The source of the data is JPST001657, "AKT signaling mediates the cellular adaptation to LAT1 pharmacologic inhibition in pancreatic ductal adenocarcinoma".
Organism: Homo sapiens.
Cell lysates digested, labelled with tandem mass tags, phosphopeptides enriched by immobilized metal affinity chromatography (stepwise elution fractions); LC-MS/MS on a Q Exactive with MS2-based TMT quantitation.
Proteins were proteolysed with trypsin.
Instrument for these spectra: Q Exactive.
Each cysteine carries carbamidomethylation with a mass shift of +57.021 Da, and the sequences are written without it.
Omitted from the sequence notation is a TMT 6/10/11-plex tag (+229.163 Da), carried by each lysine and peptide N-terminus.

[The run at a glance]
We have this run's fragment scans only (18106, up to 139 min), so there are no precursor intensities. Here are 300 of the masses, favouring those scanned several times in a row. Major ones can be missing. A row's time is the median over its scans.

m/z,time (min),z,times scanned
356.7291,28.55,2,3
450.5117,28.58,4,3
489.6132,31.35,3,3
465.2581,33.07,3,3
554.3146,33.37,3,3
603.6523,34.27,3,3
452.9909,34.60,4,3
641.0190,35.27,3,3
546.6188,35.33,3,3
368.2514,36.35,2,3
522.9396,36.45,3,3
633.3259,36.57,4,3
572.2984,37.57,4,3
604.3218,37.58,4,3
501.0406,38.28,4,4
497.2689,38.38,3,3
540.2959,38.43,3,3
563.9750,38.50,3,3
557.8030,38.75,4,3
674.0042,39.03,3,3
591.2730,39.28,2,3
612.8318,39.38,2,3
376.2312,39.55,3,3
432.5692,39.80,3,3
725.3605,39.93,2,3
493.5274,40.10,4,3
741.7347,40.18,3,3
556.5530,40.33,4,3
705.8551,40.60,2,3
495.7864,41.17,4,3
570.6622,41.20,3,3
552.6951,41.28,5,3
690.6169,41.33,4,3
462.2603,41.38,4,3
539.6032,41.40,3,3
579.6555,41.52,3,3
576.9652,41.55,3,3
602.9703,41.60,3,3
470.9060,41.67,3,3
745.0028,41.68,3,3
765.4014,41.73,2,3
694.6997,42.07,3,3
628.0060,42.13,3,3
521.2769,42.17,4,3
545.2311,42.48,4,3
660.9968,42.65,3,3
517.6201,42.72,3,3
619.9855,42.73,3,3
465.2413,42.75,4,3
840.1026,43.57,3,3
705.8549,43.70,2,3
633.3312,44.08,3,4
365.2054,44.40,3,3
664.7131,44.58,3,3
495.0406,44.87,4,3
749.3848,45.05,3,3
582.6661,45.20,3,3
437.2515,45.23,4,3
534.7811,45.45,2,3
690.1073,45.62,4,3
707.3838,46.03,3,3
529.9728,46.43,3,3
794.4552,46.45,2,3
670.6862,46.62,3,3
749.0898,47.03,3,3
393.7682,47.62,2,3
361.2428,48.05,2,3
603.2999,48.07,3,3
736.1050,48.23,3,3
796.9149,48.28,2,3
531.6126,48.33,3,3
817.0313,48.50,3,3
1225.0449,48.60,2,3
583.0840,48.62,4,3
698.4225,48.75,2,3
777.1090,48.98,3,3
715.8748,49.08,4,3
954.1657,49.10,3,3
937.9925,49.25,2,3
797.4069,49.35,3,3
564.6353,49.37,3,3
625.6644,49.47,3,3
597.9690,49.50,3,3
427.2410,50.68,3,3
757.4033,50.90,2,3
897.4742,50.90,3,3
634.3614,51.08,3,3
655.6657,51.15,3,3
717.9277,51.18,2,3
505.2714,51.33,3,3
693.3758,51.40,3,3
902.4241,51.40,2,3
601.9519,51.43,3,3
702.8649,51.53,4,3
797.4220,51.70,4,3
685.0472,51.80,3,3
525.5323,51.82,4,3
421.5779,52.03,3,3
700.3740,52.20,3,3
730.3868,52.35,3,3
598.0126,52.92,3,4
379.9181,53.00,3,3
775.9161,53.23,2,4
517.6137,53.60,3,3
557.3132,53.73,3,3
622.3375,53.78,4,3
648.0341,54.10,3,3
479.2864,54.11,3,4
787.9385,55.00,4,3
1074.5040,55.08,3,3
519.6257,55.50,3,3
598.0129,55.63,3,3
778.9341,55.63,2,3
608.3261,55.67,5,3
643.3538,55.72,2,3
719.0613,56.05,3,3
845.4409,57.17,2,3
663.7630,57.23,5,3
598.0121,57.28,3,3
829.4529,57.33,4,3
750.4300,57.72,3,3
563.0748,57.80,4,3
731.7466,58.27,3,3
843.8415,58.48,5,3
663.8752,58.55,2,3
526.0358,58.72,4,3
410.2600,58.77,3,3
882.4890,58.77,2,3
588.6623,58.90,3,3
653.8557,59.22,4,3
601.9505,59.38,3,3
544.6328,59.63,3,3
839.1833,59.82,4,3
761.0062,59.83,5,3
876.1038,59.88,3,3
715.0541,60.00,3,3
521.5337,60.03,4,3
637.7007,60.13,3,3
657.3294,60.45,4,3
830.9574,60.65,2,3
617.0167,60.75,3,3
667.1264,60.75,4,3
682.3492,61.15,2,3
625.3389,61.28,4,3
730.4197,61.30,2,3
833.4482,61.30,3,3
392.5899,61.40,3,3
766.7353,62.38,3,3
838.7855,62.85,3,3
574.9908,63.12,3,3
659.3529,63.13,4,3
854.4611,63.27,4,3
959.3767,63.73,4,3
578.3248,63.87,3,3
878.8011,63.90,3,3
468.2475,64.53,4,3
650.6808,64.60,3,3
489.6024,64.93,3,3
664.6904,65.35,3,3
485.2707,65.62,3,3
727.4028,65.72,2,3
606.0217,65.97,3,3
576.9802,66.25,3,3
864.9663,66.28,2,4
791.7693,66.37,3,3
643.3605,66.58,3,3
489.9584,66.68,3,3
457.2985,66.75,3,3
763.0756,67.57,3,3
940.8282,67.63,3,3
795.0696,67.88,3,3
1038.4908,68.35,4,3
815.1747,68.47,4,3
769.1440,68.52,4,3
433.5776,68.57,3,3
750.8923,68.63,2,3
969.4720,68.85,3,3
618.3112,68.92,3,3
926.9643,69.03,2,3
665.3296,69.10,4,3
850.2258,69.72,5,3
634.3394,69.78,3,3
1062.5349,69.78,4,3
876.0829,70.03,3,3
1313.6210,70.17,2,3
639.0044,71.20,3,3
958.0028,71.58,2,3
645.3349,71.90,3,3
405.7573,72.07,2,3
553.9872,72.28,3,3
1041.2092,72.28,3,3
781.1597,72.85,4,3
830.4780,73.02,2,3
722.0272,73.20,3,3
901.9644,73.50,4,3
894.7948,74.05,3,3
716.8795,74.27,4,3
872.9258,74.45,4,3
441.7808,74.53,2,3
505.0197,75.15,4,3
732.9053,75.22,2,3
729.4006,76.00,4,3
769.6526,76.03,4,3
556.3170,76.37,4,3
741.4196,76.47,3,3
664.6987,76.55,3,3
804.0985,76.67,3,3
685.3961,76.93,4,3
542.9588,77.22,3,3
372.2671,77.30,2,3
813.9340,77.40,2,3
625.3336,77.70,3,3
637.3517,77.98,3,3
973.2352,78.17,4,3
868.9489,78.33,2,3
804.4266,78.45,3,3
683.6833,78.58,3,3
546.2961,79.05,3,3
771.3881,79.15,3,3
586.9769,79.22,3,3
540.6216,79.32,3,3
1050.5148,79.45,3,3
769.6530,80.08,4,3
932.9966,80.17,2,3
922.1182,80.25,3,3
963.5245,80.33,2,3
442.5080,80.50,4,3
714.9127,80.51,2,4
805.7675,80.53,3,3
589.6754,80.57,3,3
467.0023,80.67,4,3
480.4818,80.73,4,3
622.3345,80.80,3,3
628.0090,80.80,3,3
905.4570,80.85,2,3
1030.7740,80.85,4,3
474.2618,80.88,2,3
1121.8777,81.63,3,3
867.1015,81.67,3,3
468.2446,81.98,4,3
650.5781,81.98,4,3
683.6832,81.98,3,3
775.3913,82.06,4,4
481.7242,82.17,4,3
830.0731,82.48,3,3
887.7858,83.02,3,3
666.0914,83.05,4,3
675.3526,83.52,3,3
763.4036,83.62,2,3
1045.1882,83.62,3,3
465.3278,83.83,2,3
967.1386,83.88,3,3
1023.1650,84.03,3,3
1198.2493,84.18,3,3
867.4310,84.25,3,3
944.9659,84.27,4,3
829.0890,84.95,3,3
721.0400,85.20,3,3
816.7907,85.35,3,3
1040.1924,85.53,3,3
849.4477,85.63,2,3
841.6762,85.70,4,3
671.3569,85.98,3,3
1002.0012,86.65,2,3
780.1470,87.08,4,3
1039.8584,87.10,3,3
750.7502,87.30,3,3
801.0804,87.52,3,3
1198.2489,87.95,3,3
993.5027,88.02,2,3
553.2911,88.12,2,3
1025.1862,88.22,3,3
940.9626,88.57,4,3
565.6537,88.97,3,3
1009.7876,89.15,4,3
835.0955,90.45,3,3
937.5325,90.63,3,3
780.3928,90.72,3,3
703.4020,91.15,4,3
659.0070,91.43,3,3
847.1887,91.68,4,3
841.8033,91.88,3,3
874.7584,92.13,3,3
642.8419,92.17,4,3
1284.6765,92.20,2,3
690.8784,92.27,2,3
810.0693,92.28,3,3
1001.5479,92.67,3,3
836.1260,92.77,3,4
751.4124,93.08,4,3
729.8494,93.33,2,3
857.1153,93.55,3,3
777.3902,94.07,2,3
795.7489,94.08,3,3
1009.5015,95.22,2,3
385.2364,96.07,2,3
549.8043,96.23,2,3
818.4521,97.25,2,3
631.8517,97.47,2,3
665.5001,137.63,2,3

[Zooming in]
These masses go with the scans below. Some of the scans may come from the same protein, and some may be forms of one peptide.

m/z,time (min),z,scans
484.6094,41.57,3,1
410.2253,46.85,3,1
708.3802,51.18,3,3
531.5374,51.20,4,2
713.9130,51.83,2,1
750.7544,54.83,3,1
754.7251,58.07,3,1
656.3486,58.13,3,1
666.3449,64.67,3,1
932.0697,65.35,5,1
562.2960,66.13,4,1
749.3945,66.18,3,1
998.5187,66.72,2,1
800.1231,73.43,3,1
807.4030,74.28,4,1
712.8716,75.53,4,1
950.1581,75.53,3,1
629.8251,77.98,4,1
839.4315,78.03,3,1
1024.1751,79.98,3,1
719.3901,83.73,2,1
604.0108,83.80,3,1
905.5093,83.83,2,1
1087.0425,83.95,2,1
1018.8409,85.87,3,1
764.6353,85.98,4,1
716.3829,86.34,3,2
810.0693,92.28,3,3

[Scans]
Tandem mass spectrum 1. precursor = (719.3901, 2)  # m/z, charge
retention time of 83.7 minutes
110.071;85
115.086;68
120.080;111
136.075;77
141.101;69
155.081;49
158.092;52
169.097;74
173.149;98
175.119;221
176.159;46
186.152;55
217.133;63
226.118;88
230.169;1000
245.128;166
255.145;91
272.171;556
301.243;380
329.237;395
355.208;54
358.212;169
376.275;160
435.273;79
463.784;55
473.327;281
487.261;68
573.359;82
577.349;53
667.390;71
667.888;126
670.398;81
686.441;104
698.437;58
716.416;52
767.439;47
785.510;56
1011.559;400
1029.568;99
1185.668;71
Labelled peaks: y1+ (175.12) | y2+ (272.17) | b1+ (329.24) | b3+ (573.36) | b4+ (686.44) | b5+ (785.51) | y1-NH3+ (158.09) | y2-NH3+ (255.15) | y3-H3PO4+ (355.21) | y7-H3PO4+ (767.44) | y9-H3PO4+ (1011.56) | a1+ (301.24) | precursor-H3PO4++ (670.40) | int PF-CO (217.13) | int PF (245.13) | int PFL (358.21) | immonium F (120.08) | whole tag (230.17)
Leading candidate: VPFLVAET(ph)PR
Probability: 99%
Source protein: 5'-AMP-activated protein kinase catalytic subunit alpha-1 (PRKAA1, Q13131)

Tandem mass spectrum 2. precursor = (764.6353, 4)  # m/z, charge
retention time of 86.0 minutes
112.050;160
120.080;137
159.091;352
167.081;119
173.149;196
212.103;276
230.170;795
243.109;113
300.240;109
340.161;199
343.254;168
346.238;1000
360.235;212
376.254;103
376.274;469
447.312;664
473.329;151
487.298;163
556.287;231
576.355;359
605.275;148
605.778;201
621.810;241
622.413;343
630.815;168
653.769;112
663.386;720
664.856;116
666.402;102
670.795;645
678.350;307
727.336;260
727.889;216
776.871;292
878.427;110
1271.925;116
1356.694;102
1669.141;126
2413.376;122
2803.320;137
Labelled peaks: y1+ (376.27) | y2+ (447.31) | y3+ (576.36) | y4+ (663.39) | b8++ (605.28) | b9++ (670.80) | b10++ (727.34) | b11++ (776.87) | b3-H3PO4+ (556.29) | b9-H3PO4++ (621.81) | b10-H3PO4++ (678.35) | b11-H3PO4++ (727.89) | int PN (212.10) | int NQ (243.11) | int PNQ (340.16) | immonium W (159.09) | whole tag (230.17) | b8++ isotope (605.78)
Leading candidate: S(ph)QERDNLGMLVWSPNQNLSEAK via the M+1 peak
Probability: 75%
Lower-ranked matches: S(ph)QERDNLGMLVWSPN(deam)QNLSEAK (5%); something else (20%)
Source protein: REST corepressor 1 (RCOR1, Q9UKL0)

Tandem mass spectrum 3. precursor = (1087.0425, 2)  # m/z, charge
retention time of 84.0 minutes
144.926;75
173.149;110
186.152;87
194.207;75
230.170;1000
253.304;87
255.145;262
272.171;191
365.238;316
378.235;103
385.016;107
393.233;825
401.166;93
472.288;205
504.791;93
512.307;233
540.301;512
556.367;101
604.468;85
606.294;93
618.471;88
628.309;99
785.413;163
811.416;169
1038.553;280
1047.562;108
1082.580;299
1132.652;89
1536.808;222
Labelled peaks: y2+ (272.17) | y4+ (472.29) | y7+ (785.41) | y10+ (1082.58) | b1+ (393.23) | b2+ (540.30) | b5+ (811.42) | y2-NH3+ (255.15) | a1+ (365.24) | a2+ (512.31) | int PSES (401.17) | whole tag (230.17)
Leading candidate: YFPSSLS(ph)PVTPSESLPR
Probability: 85%
Lower-ranked matches: something else (15%)
Source protein: CXXC-type zinc finger protein 1 (CXXC1, Q9P0U4)

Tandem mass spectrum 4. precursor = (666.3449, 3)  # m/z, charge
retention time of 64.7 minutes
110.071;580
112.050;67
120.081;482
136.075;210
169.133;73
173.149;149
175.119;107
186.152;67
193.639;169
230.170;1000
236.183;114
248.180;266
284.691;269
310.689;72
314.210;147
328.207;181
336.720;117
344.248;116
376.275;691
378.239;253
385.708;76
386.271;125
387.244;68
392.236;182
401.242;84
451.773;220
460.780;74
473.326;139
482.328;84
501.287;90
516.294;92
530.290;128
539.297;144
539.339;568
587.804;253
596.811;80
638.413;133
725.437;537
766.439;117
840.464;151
Labelled peaks: y1+ (376.28) | y2+ (539.34) | y3+ (638.41) | y4+ (725.44) | b1+ (386.27) | b1++ (193.64) | b2-NH3+ (482.33) | b3-H3PO4++ (284.69) | b4-H3PO4++ (328.21) | b5-H3PO4++ (392.24) | b7-H3PO4++ (530.29) | immonium F (120.08) | immonium Y (136.08) | whole tag (230.17)
Leading candidate: RLS(ph)SQFENSVYK via the M+1 peak
Probability: 60%
Lower-ranked matches: RLSS(ph)QFENSVYK via the M+1 peak (10%); something else (30%)
Source protein: MORC family CW-type zinc finger protein 3 (MORC3, Q14149), if the peptide is right

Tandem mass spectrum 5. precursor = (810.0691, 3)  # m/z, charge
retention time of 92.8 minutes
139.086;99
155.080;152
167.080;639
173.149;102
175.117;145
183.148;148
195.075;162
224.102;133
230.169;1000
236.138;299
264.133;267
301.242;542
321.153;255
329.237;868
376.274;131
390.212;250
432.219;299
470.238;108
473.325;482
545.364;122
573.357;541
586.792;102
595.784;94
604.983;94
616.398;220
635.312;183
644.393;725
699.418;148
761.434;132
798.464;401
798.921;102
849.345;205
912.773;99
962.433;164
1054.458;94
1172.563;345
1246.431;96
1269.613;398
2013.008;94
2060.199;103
Labelled peaks: y1+ (175.12) | y3+ (432.22) | y7+ (849.35) | y8+ (962.43) | y10+ (1172.56) | y10++ (586.79) | y11+ (1269.61) | y11++ (635.31) | b1+ (329.24) | b3+ (573.36) | b4+ (644.39) | b6+ (798.46) | a1+ (301.24) | a3+ (545.36) | a4+ (616.40) | int PG (155.08) | int PFAPG (470.24) | whole tag (230.17)
Leading candidate: VPFAPGPS(ph)PPPLLGNMDQER
Probability: 99%
Source protein: GRB10-interacting GYF protein 1 (GIGYF1, O75420)

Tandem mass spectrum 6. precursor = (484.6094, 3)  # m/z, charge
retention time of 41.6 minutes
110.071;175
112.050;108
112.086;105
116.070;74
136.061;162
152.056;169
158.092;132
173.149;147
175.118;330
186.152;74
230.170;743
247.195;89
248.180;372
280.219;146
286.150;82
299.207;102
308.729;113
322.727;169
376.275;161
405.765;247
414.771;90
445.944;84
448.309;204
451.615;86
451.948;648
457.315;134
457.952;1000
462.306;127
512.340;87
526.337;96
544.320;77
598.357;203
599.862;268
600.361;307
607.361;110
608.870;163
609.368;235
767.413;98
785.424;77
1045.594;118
Labelled peaks: y1+ (175.12) | y4+ (544.32) | b2++ (322.73) | y1-NH3+ (158.09) | y2-NH3+ (286.15) | y7-H3PO4+ (767.41) | b4-H3PO4++ (405.77) | b5-H3PO4++ (462.31) | b6-H3PO4++ (526.34) | precursor-H3PO4+++ (451.95) | immonium R-NH3 (112.09) | whole tag (230.17)
Leading candidate: KGPS(ph)LQQR
Probability: 99%
Source protein: Uveal autoantigen with coiled-coil domains and ankyrin repeats (UACA, Q9BZF9)

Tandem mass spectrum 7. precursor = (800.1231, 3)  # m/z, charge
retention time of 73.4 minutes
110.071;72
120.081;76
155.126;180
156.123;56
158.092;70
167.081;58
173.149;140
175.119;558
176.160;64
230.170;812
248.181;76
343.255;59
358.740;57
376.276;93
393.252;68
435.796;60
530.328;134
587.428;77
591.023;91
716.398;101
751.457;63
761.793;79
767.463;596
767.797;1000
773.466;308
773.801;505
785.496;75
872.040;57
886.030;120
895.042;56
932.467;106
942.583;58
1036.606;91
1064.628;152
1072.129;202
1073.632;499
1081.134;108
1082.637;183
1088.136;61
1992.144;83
Labelled peaks: y1+ (175.12) | y4+ (530.33) | y6+ (716.40) | y8+ (932.47) | b1+ (587.43) | b2++ (358.74) | y1-NH3+ (158.09) | b3-H3PO4+ (785.50) | b3-H3PO4++ (393.25) | b10-H3PO4++ (886.03) | precursor-H3PO4+++ (767.46) | whole tag (230.17) | precursor-H3PO4+++ isotope (767.80)
Leading candidate: KES(ph)IIKSEGELLER
Probability: 99%
Source protein: SH3 and PX domain-containing protein 2B (SH3PXD2B, A1X283)

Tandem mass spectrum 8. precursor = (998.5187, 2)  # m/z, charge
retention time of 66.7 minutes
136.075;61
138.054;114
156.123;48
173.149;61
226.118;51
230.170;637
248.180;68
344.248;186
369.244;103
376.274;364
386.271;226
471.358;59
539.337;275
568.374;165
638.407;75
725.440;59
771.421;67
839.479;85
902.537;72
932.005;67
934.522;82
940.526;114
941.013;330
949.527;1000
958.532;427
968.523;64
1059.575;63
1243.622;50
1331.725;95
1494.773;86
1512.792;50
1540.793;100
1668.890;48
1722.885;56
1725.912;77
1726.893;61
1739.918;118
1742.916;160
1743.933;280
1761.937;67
Labelled peaks: y1+ (376.27) | y2+ (539.34) | y3+ (638.41) | y4+ (725.44) | y5+ (839.48) | y6+ (968.52) | b1+ (386.27) | y11-H3PO4+ (1512.79) | b3-H3PO4+ (568.37) | b7-H3PO4+ (1059.58) | a2+ (471.36) | precursor-H3PO4++ (949.53) | immonium Y (136.08) | whole tag (230.17)
Leading candidate: RLS(ph)SQFENSVYK
Probability: 60%
Lower-ranked matches: RLSS(ph)QFENSVYK (40%)
Source protein: MORC family CW-type zinc finger protein 3 (MORC3, Q14149)

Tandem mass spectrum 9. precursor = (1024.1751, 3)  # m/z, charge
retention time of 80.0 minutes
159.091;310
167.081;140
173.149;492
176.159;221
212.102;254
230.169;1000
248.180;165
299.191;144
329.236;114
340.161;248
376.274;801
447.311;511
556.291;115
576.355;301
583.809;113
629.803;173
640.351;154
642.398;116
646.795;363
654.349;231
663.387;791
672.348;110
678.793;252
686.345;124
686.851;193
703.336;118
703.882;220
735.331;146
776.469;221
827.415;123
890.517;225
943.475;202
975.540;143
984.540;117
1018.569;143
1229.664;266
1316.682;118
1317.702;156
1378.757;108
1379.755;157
Labelled peaks: y1+ (376.27) | y2+ (447.31) | y3+ (576.36) | y4+ (663.39) | y5+ (776.47) | y6+ (890.52) | y7+ (1018.57) | y9+ (1229.66) | y10+ (1316.68) | b9++ (678.79) | b10++ (735.33) | b3-H3PO4+ (556.29) | b5-H3PO4+ (827.42) | b9-H3PO4++ (629.80) | b10-H3PO4++ (686.35) | int PN (212.10) | int PNQ (340.16) | immonium W (159.09) | whole tag (230.17) | b10-H3PO4++ isotope (686.85)
Leading candidate: S(ph)QERDNLGM(ox)LVWSPNQNLSEAK
Probability: 99%
Source protein: REST corepressor 1 (RCOR1, Q9UKL0)

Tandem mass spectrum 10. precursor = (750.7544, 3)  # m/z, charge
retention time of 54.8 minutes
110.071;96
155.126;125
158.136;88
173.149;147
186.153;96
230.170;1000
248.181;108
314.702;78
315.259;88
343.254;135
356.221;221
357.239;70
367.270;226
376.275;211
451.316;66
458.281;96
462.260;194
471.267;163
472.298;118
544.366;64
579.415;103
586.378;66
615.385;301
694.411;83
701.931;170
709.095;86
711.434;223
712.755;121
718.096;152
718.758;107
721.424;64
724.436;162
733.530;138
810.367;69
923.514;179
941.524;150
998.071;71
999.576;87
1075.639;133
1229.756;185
Labelled peaks: y1+ (376.28) | y2+ (733.53) | y2++ (367.27) | y7+ (1229.76) | y7++ (615.39) | y9++ (721.42) | b1+ (343.25) | b2+ (472.30) | b3++ (314.70) | b4-H3PO4+ (711.43) | b4-H3PO4++ (356.22) | b6-H3PO4+ (923.51) | b6-H3PO4++ (462.26) | a1+ (315.26) | precursor-H3PO4+++ (718.10) | int IDK (586.38) | whole tag (230.17)
Leading candidate: LERT(ph)PN(deam)GPNIDKK
Probability: 90%
Source protein: Heat shock protein 105 kDa (HSPH1, Q92598)

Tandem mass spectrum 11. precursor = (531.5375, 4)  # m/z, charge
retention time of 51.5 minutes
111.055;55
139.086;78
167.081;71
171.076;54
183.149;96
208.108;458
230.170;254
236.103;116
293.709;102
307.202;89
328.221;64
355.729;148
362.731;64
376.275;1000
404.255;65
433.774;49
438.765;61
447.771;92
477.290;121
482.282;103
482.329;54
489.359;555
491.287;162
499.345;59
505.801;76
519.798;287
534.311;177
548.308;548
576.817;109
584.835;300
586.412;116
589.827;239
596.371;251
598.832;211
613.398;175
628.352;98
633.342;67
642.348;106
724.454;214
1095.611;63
Labelled peaks: y1+ (376.28) | y2+ (489.36) | y3+ (586.41) | y3++ (293.71) | b3+ (613.40) | b3++ (307.20) | b4++ (355.73) | b5++ (404.26) | b6++ (447.77) | b7++ (491.29) | b8++ (519.80) | b9+ (1095.61) | b9++ (548.31) | b10++ (598.83) | b11++ (642.35) | y4-H3PO4++ (328.22) | b2-NH3+ (482.33) | b3-NH3+ (596.37) | b6-H2O++ (438.77) | b7-H2O++ (482.28) | b10-H2O++ (589.83) | b11-H2O++ (633.34) | whole tag (230.17)
Leading candidate: RINPPSSGGTSSS(ph)PIK
Probability: 85%
Lower-ranked matches: RINPPSSGGTSS(ph)SPIK (5%)
Source protein: Isoform 6 of POU domain, class 2, transcription factor 1 (POU2F1, P14859-6) (or a close relative)

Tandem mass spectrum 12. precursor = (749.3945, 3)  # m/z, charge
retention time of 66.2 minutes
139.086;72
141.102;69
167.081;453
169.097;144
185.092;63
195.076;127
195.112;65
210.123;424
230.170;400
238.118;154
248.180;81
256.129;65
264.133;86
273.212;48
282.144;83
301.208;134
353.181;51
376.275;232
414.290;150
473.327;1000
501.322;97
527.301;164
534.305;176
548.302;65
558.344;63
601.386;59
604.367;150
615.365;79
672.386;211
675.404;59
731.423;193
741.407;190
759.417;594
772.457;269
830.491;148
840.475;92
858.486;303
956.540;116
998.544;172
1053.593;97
Labelled peaks: y1+ (376.28) | y2+ (473.33) | y3+ (604.37) | y4+ (675.40) | y5+ (772.46) | y7+ (956.54) | y8+ (1053.59) | y8++ (527.30) | b1+ (301.21) | b2+ (414.29) | b3+ (501.32) | b4+ (558.34) | b5+ (615.37) | b6+ (672.39) | b7+ (759.42) | b8+ (858.49) | b7-H2O+ (741.41) | b8-H2O+ (840.48) | b10-H3PO4+ (998.54) | a1+ (273.21) | a7+ (731.42) | a8+ (830.49) | int PA-CO (141.10) | int PS-H2O (167.08) | int PA (169.10) | int PS (185.09) | int PP (195.11) | int SPA-H2O (238.12) | int SPA (256.13) | int PPS-H2O (264.13) | int PPS (282.14) | int PSPA (353.18) | whole tag (230.17)
Leading candidate: ALSGGGSVAS(ph)PPPSPAMPK
Probability: 99%
Source protein: GRB10-interacting GYF protein 1 (GIGYF1, O75420)

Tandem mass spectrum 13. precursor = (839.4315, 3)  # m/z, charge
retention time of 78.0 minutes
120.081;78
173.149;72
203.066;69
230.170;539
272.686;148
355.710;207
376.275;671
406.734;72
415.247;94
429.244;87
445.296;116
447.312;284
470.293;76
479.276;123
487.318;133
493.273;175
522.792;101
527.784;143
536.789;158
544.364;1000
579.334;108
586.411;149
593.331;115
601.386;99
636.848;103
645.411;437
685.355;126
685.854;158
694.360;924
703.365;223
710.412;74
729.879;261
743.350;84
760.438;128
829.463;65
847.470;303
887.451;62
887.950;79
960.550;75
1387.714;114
Labelled peaks: y1+ (376.28) | y2+ (447.31) | y3+ (544.36) | y3++ (272.69) | y4+ (645.41) | y5+ (760.44) | y6+ (847.47) | y7+ (960.55) | b2+ (487.32) | b11++ (743.35) | y6-H2O+ (829.46) | b2-NH3+ (470.29) | b5-H3PO4+ (710.41) | b5-H3PO4++ (355.71) | b6-H3PO4++ (429.24) | b7-H3PO4++ (493.27) | b8-H3PO4++ (536.79) | b9-H3PO4++ (593.33) | b10-H3PO4++ (636.85) | b11-H3PO4+ (1387.71) | b11-H3PO4++ (694.36) | b12-H3PO4++ (729.88) | b15-H3PO4++ (887.45) | int SD (203.07) | immonium F (120.08) | whole tag (230.17) | b15-H3PO4++ isotope (887.95)
Leading candidate: TRPGS(ph)FQSLSDALSDTPAK
Probability: 99%
Source protein: Spermatogenesis-defective protein 39 homolog (VIPAS39, Q9H9C1)

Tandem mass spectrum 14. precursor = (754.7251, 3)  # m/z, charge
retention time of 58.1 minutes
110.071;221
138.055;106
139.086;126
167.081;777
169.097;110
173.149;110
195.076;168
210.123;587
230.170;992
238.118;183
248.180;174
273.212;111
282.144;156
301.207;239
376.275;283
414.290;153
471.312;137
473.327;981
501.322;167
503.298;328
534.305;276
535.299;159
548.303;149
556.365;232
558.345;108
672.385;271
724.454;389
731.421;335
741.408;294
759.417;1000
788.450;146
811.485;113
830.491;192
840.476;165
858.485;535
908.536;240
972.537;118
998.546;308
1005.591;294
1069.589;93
Compared with scan 12, this peptide measures about 15.99 Da heavier. Recurring here: scan 12's b2+, b3+, b4+, b6+, b7+, b8+, y1+ and y2+. Shifted by that mass, divided by the ion's charge: scan 12's y5+ to 788.45, y7+ to 972.54, y8+ to 1069.59, y8++ to 535.30.
Labelled peaks: y1+ (376.28) | y2+ (473.33) | y5+ (788.45) | y7+ (972.54) | y8+ (1069.59) | y8++ (535.30) | b1+ (301.21) | b2+ (414.29) | b3+ (501.32) | b4+ (558.35) | b6+ (672.39) | b7+ (759.42) | b8+ (858.49) | y3-CH4SO+ (556.37) | y5-CH4SO+ (724.45) | y6-CH4SO+ (811.49) | y7-CH4SO+ (908.54) | y8-CH4SO+ (1005.59) | y8-CH4SO++ (503.30) | b7-H2O+ (741.41) | b8-H2O+ (840.48) | b10-H3PO4+ (998.55) | a1+ (273.21) | a7+ (731.42) | a8+ (830.49) | int PA (169.10) | int PPS (282.14) | whole tag (230.17)
Leading candidate: ALSGGGSVAS(ph)PPPSPAM(ox)PK
Probability: 99%
Source protein: GRB10-interacting GYF protein 1 (GIGYF1, O75420)

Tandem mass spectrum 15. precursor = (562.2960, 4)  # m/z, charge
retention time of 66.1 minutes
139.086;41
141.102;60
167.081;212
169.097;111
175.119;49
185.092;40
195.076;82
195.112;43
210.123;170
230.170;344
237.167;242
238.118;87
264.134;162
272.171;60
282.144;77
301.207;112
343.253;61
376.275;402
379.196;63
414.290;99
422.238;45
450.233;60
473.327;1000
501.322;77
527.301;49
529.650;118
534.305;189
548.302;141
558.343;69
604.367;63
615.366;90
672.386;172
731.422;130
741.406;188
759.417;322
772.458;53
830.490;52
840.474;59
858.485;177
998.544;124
The same neutral mass as scan 12, at another charge and at about the same time. Shared peaks include scan 12's b6+, b7+, b8+, y1+, y2+, y3+, y5+ and y8++.
Labelled peaks: y1+ (376.28) | y2+ (473.33) | y2++ (237.17) | y3+ (604.37) | y5+ (772.46) | y8++ (527.30) | b1+ (301.21) | b2+ (414.29) | b3+ (501.32) | b4+ (558.34) | b5+ (615.37) | b6+ (672.39) | b7+ (759.42) | b8+ (858.49) | b7-H2O+ (741.41) | b8-H2O+ (840.47) | b10-H3PO4+ (998.54) | a7+ (731.42) | a8+ (830.49) | int PA-CO (141.10) | int PS-H2O (167.08) | int PA (169.10) | int PS (185.09) | int PP (195.11) | int PPS-H2O (264.13) | int PPS (282.14) | int PPPS (379.20) | int PPSPA (450.23) | whole tag (230.17)
Leading candidate: ALSGGGSVAS(ph)PPPSPAMPK
Probability: 98%
Source protein: GRB10-interacting GYF protein 1 (GIGYF1, O75420)

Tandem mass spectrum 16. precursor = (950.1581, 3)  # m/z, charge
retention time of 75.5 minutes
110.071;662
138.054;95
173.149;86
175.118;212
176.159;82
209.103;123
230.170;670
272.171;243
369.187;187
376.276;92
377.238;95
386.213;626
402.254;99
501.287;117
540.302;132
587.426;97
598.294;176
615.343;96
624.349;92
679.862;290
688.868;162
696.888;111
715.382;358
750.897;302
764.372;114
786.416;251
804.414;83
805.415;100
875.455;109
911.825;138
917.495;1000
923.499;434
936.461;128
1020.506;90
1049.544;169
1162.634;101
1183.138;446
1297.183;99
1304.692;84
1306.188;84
Labelled peaks: y1+ (175.12) | y2+ (272.17) | y3+ (386.21) | y5+ (598.29) | y13++ (696.89) | y16++ (875.46) | b1+ (587.43) | b3++ (402.25) | b9++ (764.37) | y3-NH3+ (369.19) | y8-NH3+ (936.46) | y9-NH3+ (1049.54) | y10-NH3+ (1162.63) | y12-NH3+ (1304.69) | b5-H3PO4++ (501.29) | b7-H3PO4++ (615.34) | b8-H3PO4++ (679.86) | b9-H3PO4++ (715.38) | b10-H3PO4++ (750.90) | b11-H3PO4++ (786.42) | b18-H3PO4++ (1183.14) | precursor-H3PO4+++ (917.50) | whole tag (230.17)
Leading candidate: KSES(ph)EVEEAAAIIAQRPDNPR
Probability: 65%
Lower-ranked matches: KS(ph)ESEVEEAAAIIAQRPDNPR (35%)
Source protein: Drebrin (DBN1, Q16643)

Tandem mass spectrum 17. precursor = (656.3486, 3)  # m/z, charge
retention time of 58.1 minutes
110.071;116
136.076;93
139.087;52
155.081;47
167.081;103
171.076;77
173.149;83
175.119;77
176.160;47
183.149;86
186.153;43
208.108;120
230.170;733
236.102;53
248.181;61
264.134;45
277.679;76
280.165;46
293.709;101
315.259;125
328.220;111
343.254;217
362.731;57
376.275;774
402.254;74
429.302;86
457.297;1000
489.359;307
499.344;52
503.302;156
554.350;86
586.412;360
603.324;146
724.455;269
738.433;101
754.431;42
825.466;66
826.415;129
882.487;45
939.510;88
Relative to scan 11, the neutral mass is about 156.10 Da lighter. Recurring here: scan 11's y1+, y2+, y3+ and y3++. Shifted by that mass: scan 11's b3+ to 457.30 (b2+ here), b9+ to 939.51 (b8+ here).
Labelled peaks: y1+ (376.28) | y2+ (489.36) | y3+ (586.41) | y3++ (293.71) | b1+ (343.25) | b2+ (457.30) | b3+ (554.35) | b5+ (738.43) | b6+ (825.47) | b7+ (882.49) | b8+ (939.51) | y4-H3PO4++ (328.22) | a1+ (315.26) | a2+ (429.30) | whole tag (230.17)
Leading candidate: INPPSSGGTSSS(ph)PIK
Probability: 80%
Lower-ranked matches: INPPSSGGTSS(ph)SPIK (5%); INPPSSGGTS(ph)SSPIK (5%)
Source protein: Isoform 6 of POU domain, class 2, transcription factor 1 (POU2F1, P14859-6) (or a close relative)

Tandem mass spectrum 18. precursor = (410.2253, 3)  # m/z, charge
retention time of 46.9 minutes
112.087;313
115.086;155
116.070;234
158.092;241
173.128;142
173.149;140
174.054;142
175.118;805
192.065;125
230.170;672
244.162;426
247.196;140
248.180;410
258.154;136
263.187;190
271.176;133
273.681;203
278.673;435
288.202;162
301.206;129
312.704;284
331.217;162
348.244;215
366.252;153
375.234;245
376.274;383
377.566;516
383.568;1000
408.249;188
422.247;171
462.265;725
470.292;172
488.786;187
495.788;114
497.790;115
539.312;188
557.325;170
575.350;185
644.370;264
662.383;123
Labelled peaks: y1+ (175.12) | y2+ (288.20) | y3+ (375.23) | y4+ (462.27) | y5+ (575.35) | b1+ (331.22) | b2++ (244.16) | y1-NH3+ (158.09) | y2-NH3+ (271.18) | y6-H3PO4+ (644.37) | b2-NH3+ (470.29) | b3-H3PO4++ (278.67) | b6-H3PO4++ (422.25) | precursor-H3PO4+++ (377.57) | immonium R-NH3 (112.09) | whole tag (230.17)
Leading candidate: TRS(ph)LSSLR
Probability: 99%
Source protein: Protein furry homolog-like (FRYL, O94915)

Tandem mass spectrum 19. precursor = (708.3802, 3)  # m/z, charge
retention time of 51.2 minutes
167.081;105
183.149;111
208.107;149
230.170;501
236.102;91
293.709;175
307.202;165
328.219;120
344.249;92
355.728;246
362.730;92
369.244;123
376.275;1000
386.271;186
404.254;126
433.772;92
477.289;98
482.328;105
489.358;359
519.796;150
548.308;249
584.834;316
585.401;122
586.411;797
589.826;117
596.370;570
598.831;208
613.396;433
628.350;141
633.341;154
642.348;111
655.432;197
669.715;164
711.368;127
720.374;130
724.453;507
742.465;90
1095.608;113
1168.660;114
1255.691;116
The same neutral mass as scan 11, in a different charge state and at about the same time. Recurring here: that scan's b9+, b9++, b10++, b11++, y1+, y2+, y3+ and y3++.
Labelled peaks: y1+ (376.28) | y2+ (489.36) | y3+ (586.41) | y3++ (293.71) | b1+ (386.27) | b3+ (613.40) | b3++ (307.20) | b4++ (355.73) | b5++ (404.25) | b8++ (519.80) | b9+ (1095.61) | b9++ (548.31) | b10++ (598.83) | b11++ (642.35) | y4-H3PO4+ (655.43) | y4-H3PO4++ (328.22) | y5-H3PO4+ (742.47) | b2-NH3+ (482.33) | b3-NH3+ (596.37) | b10-H2O++ (589.83) | b11-H2O++ (633.34) | b13-H3PO4++ (720.37) | a3+ (585.40) | whole tag (230.17)
Leading candidate: RINPPSSGGTSSS(ph)PIK
Probability: 98%
Source protein: Isoform 6 of POU domain, class 2, transcription factor 1 (POU2F1, P14859-6) (or a close relative)

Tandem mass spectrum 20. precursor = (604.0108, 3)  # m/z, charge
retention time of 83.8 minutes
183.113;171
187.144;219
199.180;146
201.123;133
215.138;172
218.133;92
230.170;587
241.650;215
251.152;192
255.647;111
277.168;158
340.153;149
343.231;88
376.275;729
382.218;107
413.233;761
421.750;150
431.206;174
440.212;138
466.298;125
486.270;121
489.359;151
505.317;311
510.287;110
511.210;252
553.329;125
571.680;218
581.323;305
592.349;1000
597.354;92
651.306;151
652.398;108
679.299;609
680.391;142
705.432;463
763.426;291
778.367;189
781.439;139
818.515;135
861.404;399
Labelled peaks: y1+ (376.28) | y2+ (505.32) | y3+ (592.35) | y4+ (705.43) | y5+ (818.52) | b3+ (511.21) | b5+ (679.30) | b6+ (778.37) | b3-H3PO4+ (413.23) | b4-H3PO4+ (510.29) | b5-H3PO4+ (581.32) | b6-H3PO4+ (680.39) | b7-H3PO4+ (781.44) | b7-H2O+ (861.40) | a5+ (651.31) | int VT-H2O (183.11) | int TL-CO (187.14) | int VT (201.12) | int TL (215.14) | whole tag (230.17)
Leading candidate: GGS(ph)PAVTLLISEK
Probability: 99%
Source protein: Cyclic GMP-AMP synthase (CGAS, Q8N884)

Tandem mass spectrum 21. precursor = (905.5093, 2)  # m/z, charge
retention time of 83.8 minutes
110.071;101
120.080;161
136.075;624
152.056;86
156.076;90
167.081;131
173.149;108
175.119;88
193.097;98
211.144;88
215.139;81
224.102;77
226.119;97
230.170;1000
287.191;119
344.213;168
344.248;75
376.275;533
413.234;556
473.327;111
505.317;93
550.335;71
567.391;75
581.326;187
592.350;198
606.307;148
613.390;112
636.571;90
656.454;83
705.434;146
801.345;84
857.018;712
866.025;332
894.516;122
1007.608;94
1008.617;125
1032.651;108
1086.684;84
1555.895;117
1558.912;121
The same neutral mass as scan 20, at another charge and at about the same time. Shared peaks include that scan's y1+, y2+, y3+ and y4+.
Labelled peaks: y1+ (376.28) | y2+ (505.32) | y3+ (592.35) | y4+ (705.43) | y7+ (1032.65) | b1+ (287.19) | b2+ (344.21) | b3-H3PO4+ (413.23) | b5-H3PO4+ (581.33) | b8-H3PO4+ (894.52) | b9-H3PO4+ (1007.61) | whole tag (230.17)
Leading candidate: GGS(ph)PAVTLLISEK
Probability: 99%
Source protein: Cyclic GMP-AMP synthase (CGAS, Q8N884)

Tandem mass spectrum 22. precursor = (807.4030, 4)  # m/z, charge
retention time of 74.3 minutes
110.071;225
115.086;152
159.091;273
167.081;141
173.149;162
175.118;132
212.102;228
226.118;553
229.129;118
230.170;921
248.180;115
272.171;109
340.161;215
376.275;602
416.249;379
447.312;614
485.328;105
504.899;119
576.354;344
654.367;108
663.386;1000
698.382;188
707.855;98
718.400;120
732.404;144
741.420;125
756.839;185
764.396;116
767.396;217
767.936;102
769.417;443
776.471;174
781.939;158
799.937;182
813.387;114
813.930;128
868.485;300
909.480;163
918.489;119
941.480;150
Relative to scan 9, the neutral mass is about 156.08 Da heavier. Shared peaks include scan 9's y1+, y2+, y3+, y4+ and y5+. Moved by the same mass, divided by the ion's charge: scan 9's b9++ to 756.84 (b10++ here), b10++ to 813.39 (b11++ here).
Labelled peaks: y1+ (376.28) | y2+ (447.31) | y3+ (576.35) | y4+ (663.39) | y5+ (776.47) | b10++ (756.84) | b10+++ (504.90) | b11++ (813.39) | b10-H3PO4++ (707.86) | b11-H3PO4++ (764.40) | b12-H3PO4++ (813.93) | int PN (212.10) | int PNQ (340.16) | immonium W (159.09) | whole tag (230.17)
Leading candidate: RS(ph)QERDNLGM(ox)LVWSPNQNLSEAK
Probability: 90%
Source protein: REST corepressor 1 (RCOR1, Q9UKL0)

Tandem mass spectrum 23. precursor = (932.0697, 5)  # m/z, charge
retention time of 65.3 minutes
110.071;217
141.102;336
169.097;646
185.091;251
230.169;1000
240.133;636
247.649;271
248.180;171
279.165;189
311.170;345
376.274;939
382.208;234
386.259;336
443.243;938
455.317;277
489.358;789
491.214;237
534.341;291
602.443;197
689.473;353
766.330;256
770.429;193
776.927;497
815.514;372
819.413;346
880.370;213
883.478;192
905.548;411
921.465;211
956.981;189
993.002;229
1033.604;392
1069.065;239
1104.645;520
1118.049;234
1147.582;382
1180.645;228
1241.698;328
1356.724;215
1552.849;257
Labelled peaks: y1+ (376.27) | y2+ (489.36) | y3+ (602.44) | y4+ (689.47) | y6+ (905.55) | y7+ (1033.60) | y8+ (1104.65) | y9+ (1241.70) | y10+ (1356.72) | y12+ (1552.85) | y12++ (776.93) | y14++ (921.47) | y15++ (956.98) | y20++ (1147.58) | b5+ (766.33) | b6+ (880.37) | b11++ (819.41) | b17++ (1118.05) | b3-H3PO4+ (443.24) | b11-H3PO4++ (770.43) | b17-H3PO4++ (1069.07) | int PA-CO (141.10) | int PA (169.10) | int PS (185.09) | int PAA (240.13) | int PAAA (311.17) | int PAAAA (382.21) | int PK (455.32) | immonium H (110.07) | whole tag (230.17)
Leading candidate: GSS(ph)PQNTTTPKPSVEGQQPAAAAACEPVDHAQSESILK
Probability: 75%
Lower-ranked matches: GS(ph)SPQNTTTPKPSVEGQQPAAAAACEPVDHAQSESILK (15%)
Source protein: Inverted formin-2 (INF2, Q27J81)

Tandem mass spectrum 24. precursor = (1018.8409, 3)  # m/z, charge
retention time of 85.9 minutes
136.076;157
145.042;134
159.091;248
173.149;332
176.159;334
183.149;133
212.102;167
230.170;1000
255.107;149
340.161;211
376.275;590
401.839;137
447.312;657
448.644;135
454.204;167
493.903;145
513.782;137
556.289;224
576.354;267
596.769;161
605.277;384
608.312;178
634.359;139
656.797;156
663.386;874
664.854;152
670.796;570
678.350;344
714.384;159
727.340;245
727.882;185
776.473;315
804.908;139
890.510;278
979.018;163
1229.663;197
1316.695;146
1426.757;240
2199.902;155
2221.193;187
Against scan 9, this peptide measures about 16.00 Da lighter. Recurring here: that scan's y1+, y2+, y3+, y4+, y5+, y6+, y9+ and y10+. Moved by the same mass, divided by the ion's charge: scan 9's b9++ to 670.80, b10++ to 727.34.
Labelled peaks: y1+ (376.28) | y2+ (447.31) | y3+ (576.35) | y4+ (663.39) | y5+ (776.47) | y6+ (890.51) | y9+ (1229.66) | y10+ (1316.70) | b8++ (605.28) | b9++ (670.80) | b10++ (727.34) | b3-H3PO4+ (556.29) | b5-H2O++ (454.20) | b8-NH3++ (596.77) | b10-H3PO4++ (678.35) | b11-H3PO4++ (727.88) | int PN (212.10) | int PNQ (340.16) | immonium W (159.09) | whole tag (230.17)
Leading candidate: S(ph)QERDNLGMLVWSPNQNLSEAK
Probability: 99%
Source protein: REST corepressor 1 (RCOR1, Q9UKL0)

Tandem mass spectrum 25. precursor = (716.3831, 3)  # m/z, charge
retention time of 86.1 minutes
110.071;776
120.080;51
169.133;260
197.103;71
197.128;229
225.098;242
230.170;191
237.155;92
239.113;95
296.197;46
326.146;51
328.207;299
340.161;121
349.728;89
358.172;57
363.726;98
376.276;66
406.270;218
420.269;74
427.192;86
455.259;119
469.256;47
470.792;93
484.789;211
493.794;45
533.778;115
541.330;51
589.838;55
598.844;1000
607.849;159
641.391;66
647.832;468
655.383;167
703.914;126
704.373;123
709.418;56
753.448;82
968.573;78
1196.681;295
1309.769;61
Labelled peaks: y3+ (358.17) | b2++ (237.16) | b6++ (469.26) | b7++ (533.78) | b9++ (647.83) | b10++ (704.37) | y3-H2O+ (340.16) | y4-H2O+ (427.19) | b4-H3PO4++ (328.21) | b5-H3PO4++ (363.73) | b6-H3PO4++ (420.27) | b7-H3PO4+ (968.57) | b7-H3PO4++ (484.79) | b8-H3PO4++ (541.33) | b9-H3PO4+ (1196.68) | b9-H3PO4++ (598.84) | b10-H3PO4+ (1309.77) | b10-H3PO4++ (655.38) | b11-H3PO4++ (703.91) | b12-H3PO4++ (753.45) | int PV-CO (169.13) | int SH-CO (197.10) | int PV (197.13) | int SH (225.10) | int HT (239.11) | int PVV (296.20) | int SHT (326.15) | immonium H (110.07) | whole tag (230.17)
Leading candidate: SRLS(ph)AIEIDIPVVSHTT
Probability: 90%
Lower-ranked matches: S(ph)RLSAIEIDIPVVSHTT (5%)
Source protein: Claudin-12 (CLDN12, P56749)

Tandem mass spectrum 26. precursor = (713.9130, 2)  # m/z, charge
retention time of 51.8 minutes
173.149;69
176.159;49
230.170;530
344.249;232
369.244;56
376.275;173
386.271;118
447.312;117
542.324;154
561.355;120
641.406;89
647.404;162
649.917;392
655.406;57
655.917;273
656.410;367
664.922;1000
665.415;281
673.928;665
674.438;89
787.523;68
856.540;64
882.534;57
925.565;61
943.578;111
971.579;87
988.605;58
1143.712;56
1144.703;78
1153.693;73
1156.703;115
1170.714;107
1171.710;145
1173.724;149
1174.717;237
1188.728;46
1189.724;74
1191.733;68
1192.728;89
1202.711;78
Labelled peaks: y1+ (376.28) | y2+ (447.31) | y3+ (561.36) | y4+ (674.44) | y5+ (787.52) | b1+ (386.27) | y6-H3PO4+ (856.54) | y7-H3PO4+ (943.58) | b3-H3PO4+ (542.32) | b4-H3PO4+ (655.41) | b6-H3PO4+ (882.53) | precursor-H3PO4++ (664.92) | whole tag (230.17)
Leading candidate: RSS(ph)LLNAK
Probability: 75%
Lower-ranked matches: RS(ph)SLLNAK (10%); RS(ph)SILNAK (10%)
Source protein: MORC family CW-type zinc finger protein 3 (MORC3, Q14149) (or a close relative)

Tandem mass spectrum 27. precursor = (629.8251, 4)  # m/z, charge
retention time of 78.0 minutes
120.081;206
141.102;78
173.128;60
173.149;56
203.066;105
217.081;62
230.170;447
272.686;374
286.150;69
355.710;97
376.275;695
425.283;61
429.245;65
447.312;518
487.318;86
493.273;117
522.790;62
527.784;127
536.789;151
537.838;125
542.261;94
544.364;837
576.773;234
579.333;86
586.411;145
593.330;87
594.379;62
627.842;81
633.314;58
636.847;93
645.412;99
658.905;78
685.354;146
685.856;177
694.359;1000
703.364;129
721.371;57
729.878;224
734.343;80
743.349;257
The same neutral mass as scan 13, at another charge and at about the same time. The peaks in common include scan 13's b2+, b11++, y1+, y2+, y3+, y3++ and y4+.
Labelled peaks: y1+ (376.28) | y2+ (447.31) | y3+ (544.36) | y3++ (272.69) | y4+ (645.41) | b2+ (487.32) | b7++ (542.26) | b11++ (743.35) | b5-H3PO4++ (355.71) | b6-H3PO4++ (429.25) | b7-H3PO4++ (493.27) | b8-H3PO4++ (536.79) | b8-H2O++ (576.77) | b9-H3PO4++ (593.33) | b9-H2O++ (633.31) | b10-H3PO4++ (636.85) | b11-H3PO4++ (694.36) | b11-H2O++ (734.34) | b12-H3PO4++ (729.88) | int SD (203.07) | int DT (217.08) | immonium F (120.08) | whole tag (230.17)
Leading candidate: TRPGS(ph)FQSLSDALSDTPAK
Probability: 95%
Lower-ranked matches: T(ph)RPGSFQSLSDALSDTPAK (5%)
Source protein: Spermatogenesis-defective protein 39 homolog (VIPAS39, Q9H9C1)

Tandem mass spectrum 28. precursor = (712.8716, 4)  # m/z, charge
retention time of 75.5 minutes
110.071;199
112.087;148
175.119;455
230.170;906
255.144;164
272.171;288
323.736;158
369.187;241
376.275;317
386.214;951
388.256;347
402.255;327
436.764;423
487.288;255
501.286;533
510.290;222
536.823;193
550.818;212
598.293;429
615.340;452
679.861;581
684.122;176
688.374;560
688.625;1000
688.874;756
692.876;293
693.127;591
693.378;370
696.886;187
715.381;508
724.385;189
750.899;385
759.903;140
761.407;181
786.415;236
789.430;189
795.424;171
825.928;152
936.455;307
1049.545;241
Labelled peaks: y1+ (175.12) | y2+ (272.17) | y3+ (386.21) | y5+ (598.29) | y13++ (696.89) | y14++ (761.41) | y15++ (825.93) | b3++ (402.26) | y2-NH3+ (255.14) | y3-NH3+ (369.19) | y8-NH3+ (936.46) | y9-NH3+ (1049.55) | b4-H3PO4++ (436.76) | b5-H3PO4++ (501.29) | b6-H3PO4++ (550.82) | b7-H3PO4++ (615.34) | b8-H3PO4++ (679.86) | b9-H3PO4++ (715.38) | b10-H3PO4++ (750.90) | b11-H3PO4++ (786.42) | precursor-H3PO4++++ (688.37) | immonium R-NH3 (112.09) | whole tag (230.17) | precursor-H3PO4++++ isotope (688.63) | precursor-H3PO4++++ 2nd isotope (688.87)
Leading candidate: KSES(ph)EVEEAAAIIAQRPDNPR
Probability: 90%
Lower-ranked matches: KS(ph)ESEVEEAAAIIAQRPDNPR (5%)
Source protein: Drebrin (DBN1, Q16643)

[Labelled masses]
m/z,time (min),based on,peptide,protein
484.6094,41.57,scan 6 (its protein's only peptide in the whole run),KGPS(ph)LQQR,UACA (rests on one peptide)
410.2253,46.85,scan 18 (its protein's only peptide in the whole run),TRS(ph)LSSLR,FRYL (rests on one peptide)
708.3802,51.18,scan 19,RINPPSSGGTSSS(ph)PIK,POU2F1 (or a close relative)
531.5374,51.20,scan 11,RINPPSSGGTSSS(ph)PIK (site uncertain),POU2F1 (or a close relative)
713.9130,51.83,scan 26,RSS(ph)LLNAK (site uncertain),MORC3 (or a close relative)
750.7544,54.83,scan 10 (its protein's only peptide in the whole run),LERT(ph)PN(deam)GPNIDKK,HSPH1 (rests on one peptide)
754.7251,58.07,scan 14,ALSGGGSVAS(ph)PPPSPAM(ox)PK,GIGYF1
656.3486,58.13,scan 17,INPPSSGGTSSS(ph)PIK (site uncertain),POU2F1 (or a close relative)
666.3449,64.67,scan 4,RLS(ph)SQFENSVYK via the M+1 peak (uncertain),"MORC3, if the peptide is right"
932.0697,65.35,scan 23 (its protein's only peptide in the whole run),GSS(ph)PQNTTTPKPSVEGQQPAAAAACEPVDHAQSESILK (site uncertain),INF2 (rests on one peptide)
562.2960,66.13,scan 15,ALSGGGSVAS(ph)PPPSPAMPK,GIGYF1
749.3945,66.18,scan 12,ALSGGGSVAS(ph)PPPSPAMPK,GIGYF1
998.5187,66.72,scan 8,RLS(ph)SQFENSVYK (site uncertain),MORC3
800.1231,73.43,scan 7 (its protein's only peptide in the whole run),KES(ph)IIKSEGELLER,SH3PXD2B (rests on one peptide)
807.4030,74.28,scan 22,RS(ph)QERDNLGM(ox)LVWSPNQNLSEAK,RCOR1
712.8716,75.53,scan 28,KSES(ph)EVEEAAAIIAQRPDNPR (site uncertain),DBN1
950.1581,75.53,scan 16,KSES(ph)EVEEAAAIIAQRPDNPR (site uncertain),DBN1
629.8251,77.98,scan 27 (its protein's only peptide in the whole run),TRPGS(ph)FQSLSDALSDTPAK (site uncertain),VIPAS39 (rests on one peptide)
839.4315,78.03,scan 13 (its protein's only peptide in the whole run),TRPGS(ph)FQSLSDALSDTPAK,VIPAS39 (rests on one peptide)
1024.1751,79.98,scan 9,S(ph)QERDNLGM(ox)LVWSPNQNLSEAK,RCOR1
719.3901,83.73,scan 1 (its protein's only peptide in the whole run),VPFLVAET(ph)PR,PRKAA1 (rests on one peptide)
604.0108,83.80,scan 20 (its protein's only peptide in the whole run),GGS(ph)PAVTLLISEK,CGAS (rests on one peptide)
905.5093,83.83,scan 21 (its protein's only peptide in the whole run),GGS(ph)PAVTLLISEK,CGAS (rests on one peptide)
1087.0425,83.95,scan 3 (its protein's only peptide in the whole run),YFPSSLS(ph)PVTPSESLPR,CXXC1 (rests on one peptide)
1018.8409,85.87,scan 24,S(ph)QERDNLGMLVWSPNQNLSEAK,RCOR1
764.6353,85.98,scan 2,S(ph)QERDNLGMLVWSPNQNLSEAK via the M+1 peak (uncertain),RCOR1
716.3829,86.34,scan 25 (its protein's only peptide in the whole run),SRLS(ph)AIEIDIPVVSHTT (site uncertain),CLDN12 (rests on one peptide)
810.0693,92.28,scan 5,VPFAPGPS(ph)PPPLLGNMDQER,GIGYF1

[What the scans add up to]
- Scans 2, 9, 22 and 24: 2 peptides of REST corepressor 1 (RCOR1, Q9UKL0). These scans cover residues 126-148 of its 485 residues.
- Scans 5, 12, 14 and 15: 2 peptides of GRB10-interacting GYF protein 1 (GIGYF1, O75420). These scans cover residues 15-33 and 531-550 of its 1035 residues.
- Scans 8 and 26: 2 peptides of MORC family CW-type zinc finger protein 3 (MORC3, Q14149). These scans cover residues 548-555 and 558-569 of its 939 residues. 1 of the peptides could also come from a close relative. Scan 4 may belong here too.
- Scans 11, 17 and 19: 2 peptides of Isoform 6 of POU domain, class 2, transcription factor 1 (POU2F1, P14859-6). These scans cover residues 459-474 of its 766 residues. Each could also come from a close relative.